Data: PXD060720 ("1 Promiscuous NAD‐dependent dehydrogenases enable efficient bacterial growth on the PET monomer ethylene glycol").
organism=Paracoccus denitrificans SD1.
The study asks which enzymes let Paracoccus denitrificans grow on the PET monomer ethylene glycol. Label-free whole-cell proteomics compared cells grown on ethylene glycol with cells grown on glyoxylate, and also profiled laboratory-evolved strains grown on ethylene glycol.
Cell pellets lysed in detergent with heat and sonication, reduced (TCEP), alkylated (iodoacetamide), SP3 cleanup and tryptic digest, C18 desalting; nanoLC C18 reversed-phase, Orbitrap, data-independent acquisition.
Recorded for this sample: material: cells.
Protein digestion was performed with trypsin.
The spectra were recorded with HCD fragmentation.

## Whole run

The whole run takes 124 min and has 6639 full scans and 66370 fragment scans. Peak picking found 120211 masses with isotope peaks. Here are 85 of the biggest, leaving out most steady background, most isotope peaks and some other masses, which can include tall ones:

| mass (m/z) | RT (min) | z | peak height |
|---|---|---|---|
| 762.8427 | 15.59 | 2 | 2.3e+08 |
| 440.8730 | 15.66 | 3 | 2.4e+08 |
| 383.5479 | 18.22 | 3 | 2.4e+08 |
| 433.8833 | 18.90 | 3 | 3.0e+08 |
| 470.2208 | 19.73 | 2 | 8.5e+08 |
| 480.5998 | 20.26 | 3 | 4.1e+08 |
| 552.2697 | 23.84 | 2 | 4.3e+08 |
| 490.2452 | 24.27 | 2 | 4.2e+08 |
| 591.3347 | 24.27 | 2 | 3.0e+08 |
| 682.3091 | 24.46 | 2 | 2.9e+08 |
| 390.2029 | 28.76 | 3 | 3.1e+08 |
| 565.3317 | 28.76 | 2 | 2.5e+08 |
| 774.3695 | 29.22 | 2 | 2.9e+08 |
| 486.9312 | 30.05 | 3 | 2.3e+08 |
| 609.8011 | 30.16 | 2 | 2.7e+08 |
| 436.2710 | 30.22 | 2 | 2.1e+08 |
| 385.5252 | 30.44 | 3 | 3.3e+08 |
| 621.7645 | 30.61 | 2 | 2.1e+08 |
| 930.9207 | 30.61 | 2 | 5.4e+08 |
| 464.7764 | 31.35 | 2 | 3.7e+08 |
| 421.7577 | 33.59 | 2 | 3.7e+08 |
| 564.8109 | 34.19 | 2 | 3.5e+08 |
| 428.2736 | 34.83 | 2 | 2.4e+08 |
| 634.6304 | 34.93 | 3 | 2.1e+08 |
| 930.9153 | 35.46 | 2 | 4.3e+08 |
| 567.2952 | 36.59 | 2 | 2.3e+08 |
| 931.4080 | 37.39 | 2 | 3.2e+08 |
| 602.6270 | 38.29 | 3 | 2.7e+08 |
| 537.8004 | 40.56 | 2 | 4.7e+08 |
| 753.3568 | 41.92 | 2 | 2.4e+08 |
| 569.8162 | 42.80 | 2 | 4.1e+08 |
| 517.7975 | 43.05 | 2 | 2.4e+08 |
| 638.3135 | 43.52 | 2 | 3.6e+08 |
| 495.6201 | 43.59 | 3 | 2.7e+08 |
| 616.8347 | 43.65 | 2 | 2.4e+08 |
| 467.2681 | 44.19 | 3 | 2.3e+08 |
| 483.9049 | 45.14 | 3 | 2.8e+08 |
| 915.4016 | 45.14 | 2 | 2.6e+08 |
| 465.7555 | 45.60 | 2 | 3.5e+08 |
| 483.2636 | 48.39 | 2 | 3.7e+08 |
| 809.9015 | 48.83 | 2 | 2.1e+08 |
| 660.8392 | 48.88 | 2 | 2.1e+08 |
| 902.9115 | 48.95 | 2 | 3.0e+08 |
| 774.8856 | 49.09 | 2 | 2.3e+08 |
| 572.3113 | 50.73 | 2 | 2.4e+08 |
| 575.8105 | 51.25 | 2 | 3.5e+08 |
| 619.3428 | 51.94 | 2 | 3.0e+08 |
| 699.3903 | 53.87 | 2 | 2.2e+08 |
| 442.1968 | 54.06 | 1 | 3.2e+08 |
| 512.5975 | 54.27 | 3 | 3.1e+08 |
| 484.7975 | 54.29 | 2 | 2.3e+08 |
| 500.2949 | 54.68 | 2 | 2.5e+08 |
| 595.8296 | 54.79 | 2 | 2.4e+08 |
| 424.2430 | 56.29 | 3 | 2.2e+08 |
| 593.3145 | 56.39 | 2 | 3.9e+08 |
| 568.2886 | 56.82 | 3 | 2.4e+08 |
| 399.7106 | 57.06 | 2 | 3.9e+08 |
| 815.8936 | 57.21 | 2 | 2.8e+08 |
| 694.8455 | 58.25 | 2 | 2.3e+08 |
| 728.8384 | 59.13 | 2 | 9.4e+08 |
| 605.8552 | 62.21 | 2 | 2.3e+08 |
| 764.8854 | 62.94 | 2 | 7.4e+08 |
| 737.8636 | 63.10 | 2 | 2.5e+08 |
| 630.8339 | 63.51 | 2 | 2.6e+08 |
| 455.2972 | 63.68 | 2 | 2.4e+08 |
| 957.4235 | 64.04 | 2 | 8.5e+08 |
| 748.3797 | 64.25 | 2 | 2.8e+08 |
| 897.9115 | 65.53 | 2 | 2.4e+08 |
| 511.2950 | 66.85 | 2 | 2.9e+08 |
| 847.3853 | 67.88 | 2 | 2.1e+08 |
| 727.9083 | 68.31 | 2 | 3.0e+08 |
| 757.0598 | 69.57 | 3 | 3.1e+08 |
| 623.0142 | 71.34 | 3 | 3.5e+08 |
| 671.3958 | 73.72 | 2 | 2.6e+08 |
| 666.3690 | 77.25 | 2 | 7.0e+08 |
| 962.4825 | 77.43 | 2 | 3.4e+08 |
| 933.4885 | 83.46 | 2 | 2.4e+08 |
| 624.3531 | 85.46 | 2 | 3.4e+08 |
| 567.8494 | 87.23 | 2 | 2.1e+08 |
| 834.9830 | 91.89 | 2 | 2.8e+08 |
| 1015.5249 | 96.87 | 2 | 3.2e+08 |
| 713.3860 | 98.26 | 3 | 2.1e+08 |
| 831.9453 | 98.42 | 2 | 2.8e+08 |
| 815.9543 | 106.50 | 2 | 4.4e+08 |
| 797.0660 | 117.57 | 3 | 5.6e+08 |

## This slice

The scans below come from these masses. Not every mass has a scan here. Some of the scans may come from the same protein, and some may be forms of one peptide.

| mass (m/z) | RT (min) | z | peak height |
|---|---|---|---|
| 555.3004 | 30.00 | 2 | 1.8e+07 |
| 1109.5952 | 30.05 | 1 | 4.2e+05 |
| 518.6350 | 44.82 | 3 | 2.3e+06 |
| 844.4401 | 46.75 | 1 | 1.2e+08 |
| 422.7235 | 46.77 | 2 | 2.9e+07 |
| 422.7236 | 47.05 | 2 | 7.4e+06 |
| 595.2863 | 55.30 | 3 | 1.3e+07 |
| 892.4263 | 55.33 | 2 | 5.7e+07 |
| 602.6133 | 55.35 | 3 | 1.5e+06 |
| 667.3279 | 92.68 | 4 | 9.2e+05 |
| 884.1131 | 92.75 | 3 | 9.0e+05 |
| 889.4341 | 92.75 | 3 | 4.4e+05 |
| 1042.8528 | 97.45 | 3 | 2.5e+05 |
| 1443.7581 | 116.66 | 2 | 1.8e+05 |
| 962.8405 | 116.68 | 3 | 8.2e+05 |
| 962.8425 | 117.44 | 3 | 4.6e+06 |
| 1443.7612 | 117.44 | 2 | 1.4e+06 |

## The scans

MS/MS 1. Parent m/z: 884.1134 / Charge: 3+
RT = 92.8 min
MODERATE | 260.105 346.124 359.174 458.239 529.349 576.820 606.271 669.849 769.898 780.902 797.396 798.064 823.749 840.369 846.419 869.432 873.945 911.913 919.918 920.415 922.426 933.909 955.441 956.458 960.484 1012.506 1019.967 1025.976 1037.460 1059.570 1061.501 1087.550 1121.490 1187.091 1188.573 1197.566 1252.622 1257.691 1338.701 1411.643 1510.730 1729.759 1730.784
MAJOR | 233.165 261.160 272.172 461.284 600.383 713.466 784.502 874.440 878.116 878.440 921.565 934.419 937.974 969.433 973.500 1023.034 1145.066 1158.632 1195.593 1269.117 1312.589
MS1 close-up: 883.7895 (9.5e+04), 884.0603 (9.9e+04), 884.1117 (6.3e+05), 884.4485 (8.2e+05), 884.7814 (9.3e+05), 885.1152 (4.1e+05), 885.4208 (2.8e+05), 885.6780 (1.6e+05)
Fragment annotation: none
Best candidate: not identified

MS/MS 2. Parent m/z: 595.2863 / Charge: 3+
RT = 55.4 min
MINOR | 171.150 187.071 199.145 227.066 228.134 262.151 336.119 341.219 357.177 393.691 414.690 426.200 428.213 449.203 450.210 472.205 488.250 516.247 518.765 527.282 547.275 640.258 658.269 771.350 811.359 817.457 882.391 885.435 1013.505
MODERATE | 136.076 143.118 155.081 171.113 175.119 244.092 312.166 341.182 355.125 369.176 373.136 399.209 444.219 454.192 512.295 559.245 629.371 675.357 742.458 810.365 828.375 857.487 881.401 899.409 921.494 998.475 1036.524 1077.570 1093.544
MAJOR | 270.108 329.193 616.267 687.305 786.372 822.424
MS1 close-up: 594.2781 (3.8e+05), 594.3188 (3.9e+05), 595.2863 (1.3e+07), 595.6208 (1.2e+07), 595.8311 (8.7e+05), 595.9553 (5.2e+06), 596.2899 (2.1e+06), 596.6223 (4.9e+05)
Fragment annotation: y1 175.119 | y3 329.193 | y4 444.219 | y5 559.245 | y6 616.267 | y7 687.305 | y8 786.372 | y8 2+ 393.691 | y9 885.435 | y11 1013.505 | b3 373.136 | b4 472.205 | b6 658.269 | b7 771.350 | b8 828.375 | b9 899.409 | b10 998.475 | y3-NH3 312.166 | b2-H2O 227.066 | b3-H2O 355.125 | b4-H2O 454.192 | b6-H2O 640.258 | b8-H2O 810.365 | b9-H2O 881.401 | b9-NH3 882.391 | int(LG-CO) 143.118 | int(PG) 155.081 | int(LG) 171.113 | int(VV-CO) 171.150 | int(GE) 187.071 | int(VV) 199.145 | int(QV) 228.134 | int(DQ) 244.092 | int(DPG) 270.108 | int(LGAV) 341.219 | int(GELG) 357.177
Best candidate: EDQVGELGAVVAGDDPGR - 99%

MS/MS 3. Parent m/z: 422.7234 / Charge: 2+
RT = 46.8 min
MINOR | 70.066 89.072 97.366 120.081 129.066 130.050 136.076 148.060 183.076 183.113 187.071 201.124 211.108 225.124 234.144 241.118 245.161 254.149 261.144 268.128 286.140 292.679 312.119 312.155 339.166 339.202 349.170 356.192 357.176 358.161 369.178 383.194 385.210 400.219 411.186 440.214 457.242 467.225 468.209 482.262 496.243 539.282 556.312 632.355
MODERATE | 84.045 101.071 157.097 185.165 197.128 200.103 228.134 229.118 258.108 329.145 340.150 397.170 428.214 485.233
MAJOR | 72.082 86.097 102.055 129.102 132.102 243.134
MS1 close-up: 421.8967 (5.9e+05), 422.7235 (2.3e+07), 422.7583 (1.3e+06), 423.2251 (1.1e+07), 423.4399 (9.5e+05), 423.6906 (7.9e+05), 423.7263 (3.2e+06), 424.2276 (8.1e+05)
Fragment annotation: y1 132.102 | y2 261.144 | b2 157.097 | b3 228.134 | b4 356.192 | b5 485.233 | y2-H2O 243.134 | b4-NH3 339.166 | b5-H2O 467.225 | b5-NH3 468.209 | a2 129.102 | a5 457.242 | int(AQ) 200.103 | int(EV-CO) 201.124 | int(EV-H2O) 211.108 | int(EV) 229.118 | int(QE) 258.108 | int(AQE) 329.145 | int(EVE-H2O) 340.150 | int(QEV) 357.176 | int(EVE) 358.161 | int(VAQE) 428.214 | Imm-V 72.082 | Imm-E-H2O 84.045 | Imm-L/I 86.097 | Imm-Q 101.071 | Imm-E 102.055
Best candidate: GVAQEVEI - 99%

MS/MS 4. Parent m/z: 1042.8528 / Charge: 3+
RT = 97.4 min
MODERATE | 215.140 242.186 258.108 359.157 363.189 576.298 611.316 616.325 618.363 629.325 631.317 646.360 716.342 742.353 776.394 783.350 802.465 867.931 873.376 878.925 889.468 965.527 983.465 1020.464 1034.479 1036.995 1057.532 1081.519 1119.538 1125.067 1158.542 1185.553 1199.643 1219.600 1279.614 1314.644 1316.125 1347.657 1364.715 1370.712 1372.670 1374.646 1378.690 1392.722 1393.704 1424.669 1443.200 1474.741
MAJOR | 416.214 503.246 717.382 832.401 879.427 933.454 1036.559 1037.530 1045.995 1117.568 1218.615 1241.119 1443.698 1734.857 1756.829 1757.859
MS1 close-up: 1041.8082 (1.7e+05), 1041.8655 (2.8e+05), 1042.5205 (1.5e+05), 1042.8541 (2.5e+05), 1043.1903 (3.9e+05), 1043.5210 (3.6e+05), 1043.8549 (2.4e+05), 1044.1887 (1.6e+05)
Fragment annotation: none
Best candidate: unknown

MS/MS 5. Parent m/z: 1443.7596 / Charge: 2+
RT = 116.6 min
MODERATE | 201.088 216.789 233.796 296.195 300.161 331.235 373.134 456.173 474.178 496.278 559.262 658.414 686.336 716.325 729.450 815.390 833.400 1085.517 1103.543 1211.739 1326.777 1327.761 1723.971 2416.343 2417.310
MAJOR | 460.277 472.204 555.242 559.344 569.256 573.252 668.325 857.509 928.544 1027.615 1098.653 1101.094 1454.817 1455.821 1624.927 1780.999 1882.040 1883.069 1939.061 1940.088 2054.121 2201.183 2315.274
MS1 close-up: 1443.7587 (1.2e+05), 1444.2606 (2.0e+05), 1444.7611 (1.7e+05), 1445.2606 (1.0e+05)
Fragment annotation: y3 331.235 | y4 460.277 | y5 559.344 | y6 658.414 | y7 729.450 | y8 857.509 | y9 928.544 | y10 1027.615 | y11 1098.653 | y12 1211.739 | y13 1326.777 | y14 1454.817 | y16 1624.927 | y18 1780.999 | y21 2054.121 | y22 2201.183 | y22 2+ 1101.094 | b4 373.134 | b5 472.204 | b6 573.252 | b7 686.336 | b8 833.400 | b6-H2O 555.242 | b7-H2O 668.325 | b8-H2O 815.390 | int(AE) 201.088 | y14 M+1 1455.821
Best candidate: GDAEVTIFDGTGVGLQDLAVAQAVVELAK - 99%

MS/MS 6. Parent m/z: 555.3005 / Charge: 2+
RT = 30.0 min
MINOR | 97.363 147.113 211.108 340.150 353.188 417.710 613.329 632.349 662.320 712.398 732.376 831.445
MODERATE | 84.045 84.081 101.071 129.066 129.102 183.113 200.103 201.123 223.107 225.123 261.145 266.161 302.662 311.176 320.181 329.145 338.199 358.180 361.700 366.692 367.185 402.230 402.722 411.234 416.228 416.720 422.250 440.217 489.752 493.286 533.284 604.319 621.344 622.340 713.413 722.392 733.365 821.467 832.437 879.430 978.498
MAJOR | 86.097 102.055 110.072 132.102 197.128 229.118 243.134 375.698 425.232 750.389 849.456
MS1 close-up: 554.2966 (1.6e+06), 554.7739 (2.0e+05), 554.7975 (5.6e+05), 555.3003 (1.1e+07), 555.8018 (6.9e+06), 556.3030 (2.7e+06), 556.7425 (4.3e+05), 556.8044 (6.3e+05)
Relative to scan 3, this peptide measures about 265.15 Da heavier. Recurring here: that scan's y1 and y2. Moved by the same mass: scan 3's b2 to 422.250 (b4 here), b3 to 493.286 (b5 here), b4 to 621.344 (b6 here), b5 to 750.389 (b7 here).
Fragment annotation: y1 132.102 | y2 261.145 | b2 266.161 | b4 422.250 | b5 493.286 | b6 621.344 | b6 2+ 311.176 | b7 750.389 | b7 2+ 375.698 | b8 849.456 | b8 2+ 425.232 | b9 978.498 | b9 2+ 489.752 | y2-H2O 243.134 | b6-NH3 604.319 | b6-NH3 2+ 302.662 | b7-H2O 732.376 | b7-NH3 733.365 | b7-H2O 2+ 366.692 | b7-NH3 2+ 367.185 | b8-H2O 831.445 | b8-NH3 832.437 | b8-H2O 2+ 416.228 | b8-NH3 2+ 416.720 | a7 722.392 | a8 821.467 | int(AQ) 200.103 | int(EV-CO) 201.123 | int(EV-H2O) 211.108 | int(EV) 229.118 | int(AQE) 329.145 | Imm-E-H2O 84.045 | Imm-K-NH3 84.081 | Imm-L/I 86.097 | Imm-Q 101.071 | Imm-E 102.055 | Imm-H 110.072
Best candidate: HKGVAQEVEI - 99%

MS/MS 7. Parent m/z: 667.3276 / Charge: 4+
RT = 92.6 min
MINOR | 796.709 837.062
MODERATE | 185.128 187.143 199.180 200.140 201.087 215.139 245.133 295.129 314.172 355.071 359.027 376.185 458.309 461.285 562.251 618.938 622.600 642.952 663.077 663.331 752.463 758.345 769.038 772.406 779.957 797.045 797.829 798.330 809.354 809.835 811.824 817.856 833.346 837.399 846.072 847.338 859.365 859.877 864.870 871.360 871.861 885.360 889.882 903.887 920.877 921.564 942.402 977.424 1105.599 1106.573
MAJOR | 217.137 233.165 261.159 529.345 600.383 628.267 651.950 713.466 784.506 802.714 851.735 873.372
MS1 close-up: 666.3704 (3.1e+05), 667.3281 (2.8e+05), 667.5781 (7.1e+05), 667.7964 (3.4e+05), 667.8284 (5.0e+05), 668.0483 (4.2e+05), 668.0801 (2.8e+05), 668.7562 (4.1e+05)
Fragment annotation: y4 458.309 | y5 529.345 | y6 600.383 | y7 713.466 | y8 784.506 | y9 921.564 | y9 2+ 461.285 | y22 3+ 769.038 | y23 3+ 802.714 | y24 3+ 851.735 | b2 261.159 | b18 2+ 977.424 | a2 233.165 | precursor-NH3 4+ 663.077 | int(AI) 185.128 | precursor-NH3 4+ M+1 663.331
Best candidate: IFTDEVAQSVSIGECQHAIAAGLIR and a calcium ion in place of two protons (+37.947 Da), position not fixed by the fragments - 40%

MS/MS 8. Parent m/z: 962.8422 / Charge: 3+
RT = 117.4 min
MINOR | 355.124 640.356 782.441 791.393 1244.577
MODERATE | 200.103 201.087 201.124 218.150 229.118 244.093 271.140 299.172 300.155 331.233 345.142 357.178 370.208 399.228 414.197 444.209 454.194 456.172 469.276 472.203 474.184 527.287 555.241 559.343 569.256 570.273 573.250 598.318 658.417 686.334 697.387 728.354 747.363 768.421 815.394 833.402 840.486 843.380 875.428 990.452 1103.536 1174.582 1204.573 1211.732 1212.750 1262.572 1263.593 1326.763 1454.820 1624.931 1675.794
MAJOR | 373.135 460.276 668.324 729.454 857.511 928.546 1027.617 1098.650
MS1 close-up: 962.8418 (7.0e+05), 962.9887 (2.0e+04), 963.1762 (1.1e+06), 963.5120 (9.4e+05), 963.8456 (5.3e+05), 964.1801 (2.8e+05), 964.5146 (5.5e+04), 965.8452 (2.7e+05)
Same neutral mass as scan 5, in a different charge state. The peaks in common include that scan's y8, y9, y10, y11, y12, y13, y14 and y16.
Fragment annotation: y2 218.150 | y3 331.233 | y4 460.276 | y5 559.343 | y6 658.417 | y7 729.454 | y8 857.511 | y9 928.546 | y10 1027.617 | y11 1098.650 | y12 1211.732 | y13 1326.763 | y14 1454.820 | y16 1624.931 | b3 244.093 | b4 373.135 | b5 472.203 | b6 573.250 | b7 686.334 | b8 833.402 | b17 1675.794 | y2-NH3 201.124 | y8-NH3 840.486 | b4-H2O 355.124 | b5-H2O 454.194 | b6-H2O 555.241 | b7-H2O 668.324 | b8-H2O 815.394 | b13-H2O 1244.577 | a4 345.142 | a5 444.209 | int(AQ) 200.103 | int(AE) 201.087 | int(EV) 229.118 | int(AQA) 271.140 | int(GLQ) 299.172 | int(AEV) 300.155 | int(LQD) 357.178 | int(AVAQ) 370.208 | int(GLQD) 414.197
Best candidate: GDAEVTIFDGTGVGLQDLAVAQAVVELAK - 99%

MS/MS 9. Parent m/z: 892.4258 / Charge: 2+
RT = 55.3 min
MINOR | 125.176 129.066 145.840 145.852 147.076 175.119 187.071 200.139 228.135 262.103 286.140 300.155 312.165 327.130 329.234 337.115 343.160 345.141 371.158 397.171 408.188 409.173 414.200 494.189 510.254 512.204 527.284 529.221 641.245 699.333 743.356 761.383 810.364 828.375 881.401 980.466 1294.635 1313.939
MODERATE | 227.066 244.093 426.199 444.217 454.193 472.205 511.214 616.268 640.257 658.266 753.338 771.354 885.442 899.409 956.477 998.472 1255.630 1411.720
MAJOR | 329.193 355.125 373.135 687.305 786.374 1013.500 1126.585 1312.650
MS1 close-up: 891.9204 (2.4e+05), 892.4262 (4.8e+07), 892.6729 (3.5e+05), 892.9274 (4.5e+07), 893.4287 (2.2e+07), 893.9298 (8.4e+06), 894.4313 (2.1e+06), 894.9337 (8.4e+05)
Same neutral mass as scan 2, at another charge and at about the same time. The peaks in common include scan 2's y1, y3, y4, y6, y7, y8, y9 and y11.
Fragment annotation: y1 175.119 | y3 329.193 | y4 444.217 | y6 616.268 | y7 687.305 | y8 786.374 | y9 885.442 | y10 956.477 | y11 1013.500 | y12 1126.585 | y13 1255.630 | y14 1312.650 | y15 1411.720 | b3 373.135 | b4 472.205 | b5 529.221 | b6 658.266 | b7 771.354 | b8 828.375 | b9 899.409 | b10 998.472 | y3-NH3 312.165 | y14-H2O 1294.635 | y16-H2O 2+ 761.383 | b2-H2O 227.066 | b3-H2O 355.125 | b4-H2O 454.193 | b5-H2O 511.214 | b5-NH3 512.204 | b6-H2O 640.257 | b6-NH3 641.245 | b7-H2O 753.338 | b8-H2O 810.364 | b9-H2O 881.401 | b10-H2O 980.466 | a3 345.141 | a7 743.356 | int(GA) 129.066 | int(GE) 187.071 | int(QV-CO) 200.139 | int(QV) 228.135 | int(DQ) 244.093 | int(VGE) 286.140 | int(GEL) 300.155 | int(DQV) 343.160 | int(QVGE) 414.200
Best candidate: EDQVGELGAVVAGDDPGR - 99%

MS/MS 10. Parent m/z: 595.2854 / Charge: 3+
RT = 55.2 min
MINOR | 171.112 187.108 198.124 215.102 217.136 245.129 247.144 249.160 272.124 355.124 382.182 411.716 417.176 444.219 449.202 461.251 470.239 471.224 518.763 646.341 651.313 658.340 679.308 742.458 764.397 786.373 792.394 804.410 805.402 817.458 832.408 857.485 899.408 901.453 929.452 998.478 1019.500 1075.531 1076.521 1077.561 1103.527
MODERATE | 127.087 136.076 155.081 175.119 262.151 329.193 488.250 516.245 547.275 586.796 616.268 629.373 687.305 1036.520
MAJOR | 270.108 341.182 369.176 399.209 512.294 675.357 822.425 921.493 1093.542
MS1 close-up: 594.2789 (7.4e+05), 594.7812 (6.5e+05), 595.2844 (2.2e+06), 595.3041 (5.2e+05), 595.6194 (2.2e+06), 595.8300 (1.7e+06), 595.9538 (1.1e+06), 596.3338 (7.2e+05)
The same neutral mass as scan 9, at another charge and at about the same time. The peaks in common include scan 9's b9, b10, y1, y3, y4, y6, y7 and y8.
Fragment annotation: y1 175.119 | y3 329.193 | y4 444.219 | y6 616.268 | y7 687.305 | y8 786.373 | b9 899.408 | b10 998.478 | b3-H2O 355.124
Best candidate: EDQVGELGAVVAGDDPGR - 90%

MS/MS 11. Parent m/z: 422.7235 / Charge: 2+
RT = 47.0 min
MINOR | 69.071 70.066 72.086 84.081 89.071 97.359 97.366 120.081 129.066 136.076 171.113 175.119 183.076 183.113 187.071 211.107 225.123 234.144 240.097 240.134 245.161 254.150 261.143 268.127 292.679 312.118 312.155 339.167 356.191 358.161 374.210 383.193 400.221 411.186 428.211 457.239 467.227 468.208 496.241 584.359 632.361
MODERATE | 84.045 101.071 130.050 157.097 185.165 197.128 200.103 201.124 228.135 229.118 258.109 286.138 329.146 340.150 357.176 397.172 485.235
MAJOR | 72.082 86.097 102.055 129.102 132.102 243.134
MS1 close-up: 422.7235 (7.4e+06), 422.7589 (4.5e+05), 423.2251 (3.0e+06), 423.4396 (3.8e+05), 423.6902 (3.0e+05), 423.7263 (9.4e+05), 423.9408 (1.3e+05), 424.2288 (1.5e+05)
The same precursor as scan 3 and at about the same time. Recurring here: that scan's b2, b3, b4, b5, y1 and y2.
Fragment annotation: y1 132.102 | y2 261.143 | b2 157.097 | b3 228.135 | b4 356.191 | b5 485.235 | y2-H2O 243.134 | b4-NH3 339.167 | b5-H2O 467.227 | b5-NH3 468.208 | a2 129.102 | a5 457.239 | int(VA) 171.113 | int(AQ) 200.103 | int(EV-CO) 201.124 | int(EV-H2O) 211.107 | int(EV) 229.118 | int(QE-H2O) 240.097 | int(QE) 258.109 | int(AQE) 329.146 | int(EVE-H2O) 340.150 | int(QEV) 357.176 | int(EVE) 358.161 | int(VAQE) 428.211 | Imm-V 72.082 | Imm-E-H2O 84.045 | Imm-L/I 86.097 | Imm-Q 101.071 | Imm-E 102.055
Best candidate: GVAQEVEI - 99%

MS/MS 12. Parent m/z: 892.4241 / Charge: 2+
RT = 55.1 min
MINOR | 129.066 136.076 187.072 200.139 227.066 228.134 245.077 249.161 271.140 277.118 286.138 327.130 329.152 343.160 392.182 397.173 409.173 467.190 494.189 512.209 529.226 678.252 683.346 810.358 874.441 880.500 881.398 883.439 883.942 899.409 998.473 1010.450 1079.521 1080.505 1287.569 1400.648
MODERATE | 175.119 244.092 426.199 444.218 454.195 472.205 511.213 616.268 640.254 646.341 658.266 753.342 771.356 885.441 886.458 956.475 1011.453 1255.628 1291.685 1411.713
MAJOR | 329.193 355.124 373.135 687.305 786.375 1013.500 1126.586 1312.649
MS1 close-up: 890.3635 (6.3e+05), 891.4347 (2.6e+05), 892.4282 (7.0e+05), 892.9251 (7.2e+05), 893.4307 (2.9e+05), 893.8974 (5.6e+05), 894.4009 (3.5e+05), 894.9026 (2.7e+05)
The same neutral mass as scan 10, in a different charge state and at about the same time. Shared peaks include that scan's b9, b10, y1, y3, y4, y6, y7 and y8.
Fragment annotation: y1 175.119 | y3 329.193 | y4 444.218 | y6 616.268 | y7 687.305 | y8 786.375 | y9 885.441 | y10 956.475 | y11 1013.500 | y12 1126.586 | y13 1255.628 | y14 1312.649 | y15 1411.713 | b2 245.077 | b3 373.135 | b4 472.205 | b5 529.226 | b6 658.266 | b7 771.356 | b9 899.409 | b10 998.473 | b2-H2O 227.066 | b3-H2O 355.124 | b4-H2O 454.195 | b5-H2O 511.213 | b6-H2O 640.254 | b7-H2O 753.342 | b8-H2O 810.358 | b9-H2O 881.398 | int(GA) 129.066 | int(GE) 187.072 | int(QV-CO) 200.139 | int(QV) 228.134 | int(DQ) 244.092 | int(VGE) 286.138 | int(DQV) 343.160
Best candidate: EDQVGELGAVVAGDDPGR - 99%

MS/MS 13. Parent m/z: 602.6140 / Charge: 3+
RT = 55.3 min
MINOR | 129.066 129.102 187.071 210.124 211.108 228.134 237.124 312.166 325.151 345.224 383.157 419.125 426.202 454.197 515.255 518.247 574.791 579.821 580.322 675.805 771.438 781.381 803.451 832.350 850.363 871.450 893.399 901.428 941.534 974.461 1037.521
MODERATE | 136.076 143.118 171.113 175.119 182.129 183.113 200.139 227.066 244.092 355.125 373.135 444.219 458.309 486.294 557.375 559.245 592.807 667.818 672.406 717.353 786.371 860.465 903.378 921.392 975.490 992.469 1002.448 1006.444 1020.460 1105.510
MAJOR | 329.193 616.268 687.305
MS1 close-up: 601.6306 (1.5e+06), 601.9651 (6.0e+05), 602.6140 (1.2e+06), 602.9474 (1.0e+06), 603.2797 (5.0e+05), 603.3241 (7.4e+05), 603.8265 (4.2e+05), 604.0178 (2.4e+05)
Fragment annotation: none
Best candidate: none found

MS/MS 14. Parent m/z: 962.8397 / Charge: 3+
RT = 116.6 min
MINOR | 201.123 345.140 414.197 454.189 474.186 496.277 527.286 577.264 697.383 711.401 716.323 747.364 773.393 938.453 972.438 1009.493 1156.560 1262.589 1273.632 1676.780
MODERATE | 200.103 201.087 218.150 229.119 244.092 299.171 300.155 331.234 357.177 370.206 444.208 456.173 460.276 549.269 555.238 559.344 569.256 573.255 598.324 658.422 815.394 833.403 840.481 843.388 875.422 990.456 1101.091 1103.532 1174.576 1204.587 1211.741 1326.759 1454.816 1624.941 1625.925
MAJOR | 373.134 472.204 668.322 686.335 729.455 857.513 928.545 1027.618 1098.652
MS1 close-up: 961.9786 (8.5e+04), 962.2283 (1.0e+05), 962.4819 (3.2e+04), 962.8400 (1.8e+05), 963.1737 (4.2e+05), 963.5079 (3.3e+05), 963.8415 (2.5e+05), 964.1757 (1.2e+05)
Same neutral mass as scan 5, in a different charge state and at about the same time. The peaks in common include scan 5's y9, y10, y11, y12, y13, y14, y16 and y22 2+.
Fragment annotation: y2 218.150 | y3 331.234 | y4 460.276 | y5 559.344 | y6 658.422 | y7 729.455 | y8 857.513 | y9 928.545 | y10 1027.618 | y11 1098.652 | y12 1211.741 | y13 1326.759 | y14 1454.816 | y16 1624.941 | y22 2+ 1101.091 | b3 244.092 | b4 373.134 | b5 472.204 | b6 573.255 | b7 686.335 | b8 833.403 | b13 1262.589 | y2-NH3 201.123 | y8-NH3 840.481 | b5-H2O 454.189 | b6-H2O 555.238 | b7-H2O 668.322 | b8-H2O 815.394 | a4 345.140 | a5 444.208 | int(AQ) 200.103 | int(AE) 201.087 | int(EV) 229.119 | int(GLQ) 299.171 | int(AEV) 300.155 | int(LQD) 357.177 | int(AVAQ) 370.206 | int(GLQD) 414.197
Best candidate: GDAEVTIFDGTGVGLQDLAVAQAVVELAK - 99%

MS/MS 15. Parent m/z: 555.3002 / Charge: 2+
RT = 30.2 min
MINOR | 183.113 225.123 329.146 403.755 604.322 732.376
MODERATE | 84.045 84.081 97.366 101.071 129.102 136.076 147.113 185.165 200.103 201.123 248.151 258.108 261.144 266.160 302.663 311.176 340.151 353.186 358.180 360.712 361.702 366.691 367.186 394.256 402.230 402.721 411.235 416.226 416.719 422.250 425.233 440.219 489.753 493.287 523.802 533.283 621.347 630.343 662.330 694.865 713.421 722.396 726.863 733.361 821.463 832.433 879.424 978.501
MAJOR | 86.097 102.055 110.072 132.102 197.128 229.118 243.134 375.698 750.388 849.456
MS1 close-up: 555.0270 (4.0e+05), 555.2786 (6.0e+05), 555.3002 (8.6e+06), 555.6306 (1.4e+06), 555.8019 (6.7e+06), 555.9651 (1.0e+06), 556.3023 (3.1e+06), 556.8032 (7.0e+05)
The same precursor as scan 6 and at about the same time. Shared peaks include that scan's b7, b7 2+, b8, b8 2+, b9, b9 2+, y1 and y2.
Fragment annotation: y1 132.102 | y2 261.144 | b2 266.160 | b4 422.250 | b5 493.287 | b6 621.347 | b6 2+ 311.176 | b7 750.388 | b7 2+ 375.698 | b8 849.456 | b8 2+ 425.233 | b9 978.501 | b9 2+ 489.753 | y2-H2O 243.134 | b2-H2O 248.151 | b6-NH3 604.322 | b6-NH3 2+ 302.663 | b7-H2O 732.376 | b7-NH3 733.361 | b7-H2O 2+ 366.691 | b7-NH3 2+ 367.186 | b8-NH3 832.433 | b8-H2O 2+ 416.226 | b8-NH3 2+ 416.719 | a4 394.256 | a7 722.396 | a8 821.463 | int(AQ) 200.103 | int(EV-CO) 201.123 | int(EV) 229.118 | int(QE) 258.108 | int(AQE) 329.146 | Imm-E-H2O 84.045 | Imm-K-NH3 84.081 | Imm-L/I 86.097 | Imm-Q 101.071 | Imm-E 102.055 | Imm-H 110.072
Best candidate: HKGVAQEVEI - 99%

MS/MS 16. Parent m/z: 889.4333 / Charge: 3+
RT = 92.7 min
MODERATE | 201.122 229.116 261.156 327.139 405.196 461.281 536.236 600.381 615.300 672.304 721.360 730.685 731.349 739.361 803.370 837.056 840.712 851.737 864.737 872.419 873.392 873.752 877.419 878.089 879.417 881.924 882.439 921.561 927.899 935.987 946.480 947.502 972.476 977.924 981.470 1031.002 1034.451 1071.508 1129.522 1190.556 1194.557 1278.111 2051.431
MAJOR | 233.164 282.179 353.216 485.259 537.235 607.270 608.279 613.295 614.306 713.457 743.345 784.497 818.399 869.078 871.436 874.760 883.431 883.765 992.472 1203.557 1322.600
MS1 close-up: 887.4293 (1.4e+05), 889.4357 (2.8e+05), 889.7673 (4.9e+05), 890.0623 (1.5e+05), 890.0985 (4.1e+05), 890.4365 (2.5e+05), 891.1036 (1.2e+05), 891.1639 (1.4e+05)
Fragment annotation: y6 600.381 | y7 713.457 | y8 784.497 | y9 921.561 | y9 2+ 461.281 | y17 2+ 881.924 | y19 2+ 981.470 | y20 2+ 1031.002 | y23 2+ 1203.557 | y24 3+ 851.737 | b2 261.156 | y19-H2O 2+ 972.476 | y23-H2O 2+ 1194.557 | a2 233.164 | precursor-H2O 3+ 883.431 | precursor-H2O 3+ M+1 883.765
Best candidate: IFTDEVAQSVSIGECQHAIAAGLIR and a calcium ion in place of two protons (+37.947 Da), position not fixed by the fragments - 40%

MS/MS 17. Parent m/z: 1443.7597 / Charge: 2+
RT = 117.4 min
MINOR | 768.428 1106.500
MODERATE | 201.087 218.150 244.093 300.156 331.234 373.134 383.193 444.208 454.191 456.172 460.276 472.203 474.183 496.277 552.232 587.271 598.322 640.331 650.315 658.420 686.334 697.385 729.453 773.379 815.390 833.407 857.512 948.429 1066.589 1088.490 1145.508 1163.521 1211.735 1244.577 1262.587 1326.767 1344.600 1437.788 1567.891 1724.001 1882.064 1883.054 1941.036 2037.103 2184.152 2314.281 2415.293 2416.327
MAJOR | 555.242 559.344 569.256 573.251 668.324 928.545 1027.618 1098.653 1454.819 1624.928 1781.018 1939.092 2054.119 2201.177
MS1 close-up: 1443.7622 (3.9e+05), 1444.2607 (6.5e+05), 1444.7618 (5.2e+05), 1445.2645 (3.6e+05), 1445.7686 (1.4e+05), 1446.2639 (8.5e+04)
Same neutral mass as scan 8, in a different charge state and at about the same time. Shared peaks include scan 8's y8, y9, y10, y11, y12, y13, y14 and y16.
Fragment annotation: y2 218.150 | y3 331.234 | y4 460.276 | y5 559.344 | y6 658.420 | y7 729.453 | y8 857.512 | y9 928.545 | y10 1027.618 | y11 1098.653 | y12 1211.735 | y13 1326.767 | y14 1454.819 | y15 1567.891 | y16 1624.928 | y17 1724.001 | y18 1781.018 | y19 1882.064 | y20 1939.092 | y21 2054.119 | y22 2201.177 | y23 2314.281 | y24 2415.293 | b3 244.093 | b4 373.134 | b5 472.203 | b6 573.251 | b7 686.334 | b8 833.407 | b9 948.429 | b11 1106.500 | b12 1163.521 | b13 1262.587 | y14-NH3 1437.788 | y21-NH3 2037.103 | y22-NH3 2184.152 | b5-H2O 454.191 | b6-H2O 555.242 | b7-H2O 668.324 | b8-H2O 815.390 | b11-H2O 1088.490 | b12-H2O 1145.508 | b13-H2O 1244.577 | a5 444.208 | int(AE) 201.087 | int(AEV) 300.156 | y19 M+1 1883.054
Best candidate: GDAEVTIFDGTGVGLQDLAVAQAVVELAK - 99%

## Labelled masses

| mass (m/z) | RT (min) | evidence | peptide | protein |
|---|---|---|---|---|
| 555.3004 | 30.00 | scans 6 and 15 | HKGVAQEVEI | bhcD |
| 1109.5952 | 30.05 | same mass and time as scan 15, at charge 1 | HKGVAQEVEI | bhcD |
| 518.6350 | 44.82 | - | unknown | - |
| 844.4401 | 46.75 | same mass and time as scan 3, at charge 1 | GVAQEVEI | bhcD |
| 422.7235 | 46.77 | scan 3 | GVAQEVEI | bhcD |
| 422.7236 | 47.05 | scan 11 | GVAQEVEI | bhcD |
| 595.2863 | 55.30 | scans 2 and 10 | EDQVGELGAVVAGDDPGR | bhcD |
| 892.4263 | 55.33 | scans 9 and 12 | EDQVGELGAVVAGDDPGR | bhcD |
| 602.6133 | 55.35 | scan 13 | unknown | - |
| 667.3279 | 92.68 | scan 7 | IFTDEVAQSVSIGECQHAIAAGLIR with a calcium ion in place of two protons (+37.947 Da); the site is not settled (only a guess) | bhcD, if the peptide is right |
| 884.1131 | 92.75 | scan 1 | unknown | - |
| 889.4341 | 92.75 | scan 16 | IFTDEVAQSVSIGECQHAIAAGLIR with a calcium ion in place of two protons (+37.947 Da) (unlocalised) (only a guess) | bhcD, if the peptide is right |
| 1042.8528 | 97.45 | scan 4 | unknown | - |
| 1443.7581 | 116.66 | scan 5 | GDAEVTIFDGTGVGLQDLAVAQAVVELAK | bhcD |
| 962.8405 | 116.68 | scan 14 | GDAEVTIFDGTGVGLQDLAVAQAVVELAK | bhcD |
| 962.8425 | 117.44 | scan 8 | GDAEVTIFDGTGVGLQDLAVAQAVVELAK | bhcD |
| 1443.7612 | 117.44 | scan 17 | GDAEVTIFDGTGVGLQDLAVAQAVVELAK | bhcD |

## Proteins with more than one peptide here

- Scans 2, 3, 5, 6, 8, 9, 10, 11, 12, 14, 15 and 17: 4 peptides of Iminosuccinate reductase (bhcD, A1B8Z0). These scans cover residues 264-320 of its 320 residues. Scans 7 and 16 may belong here too.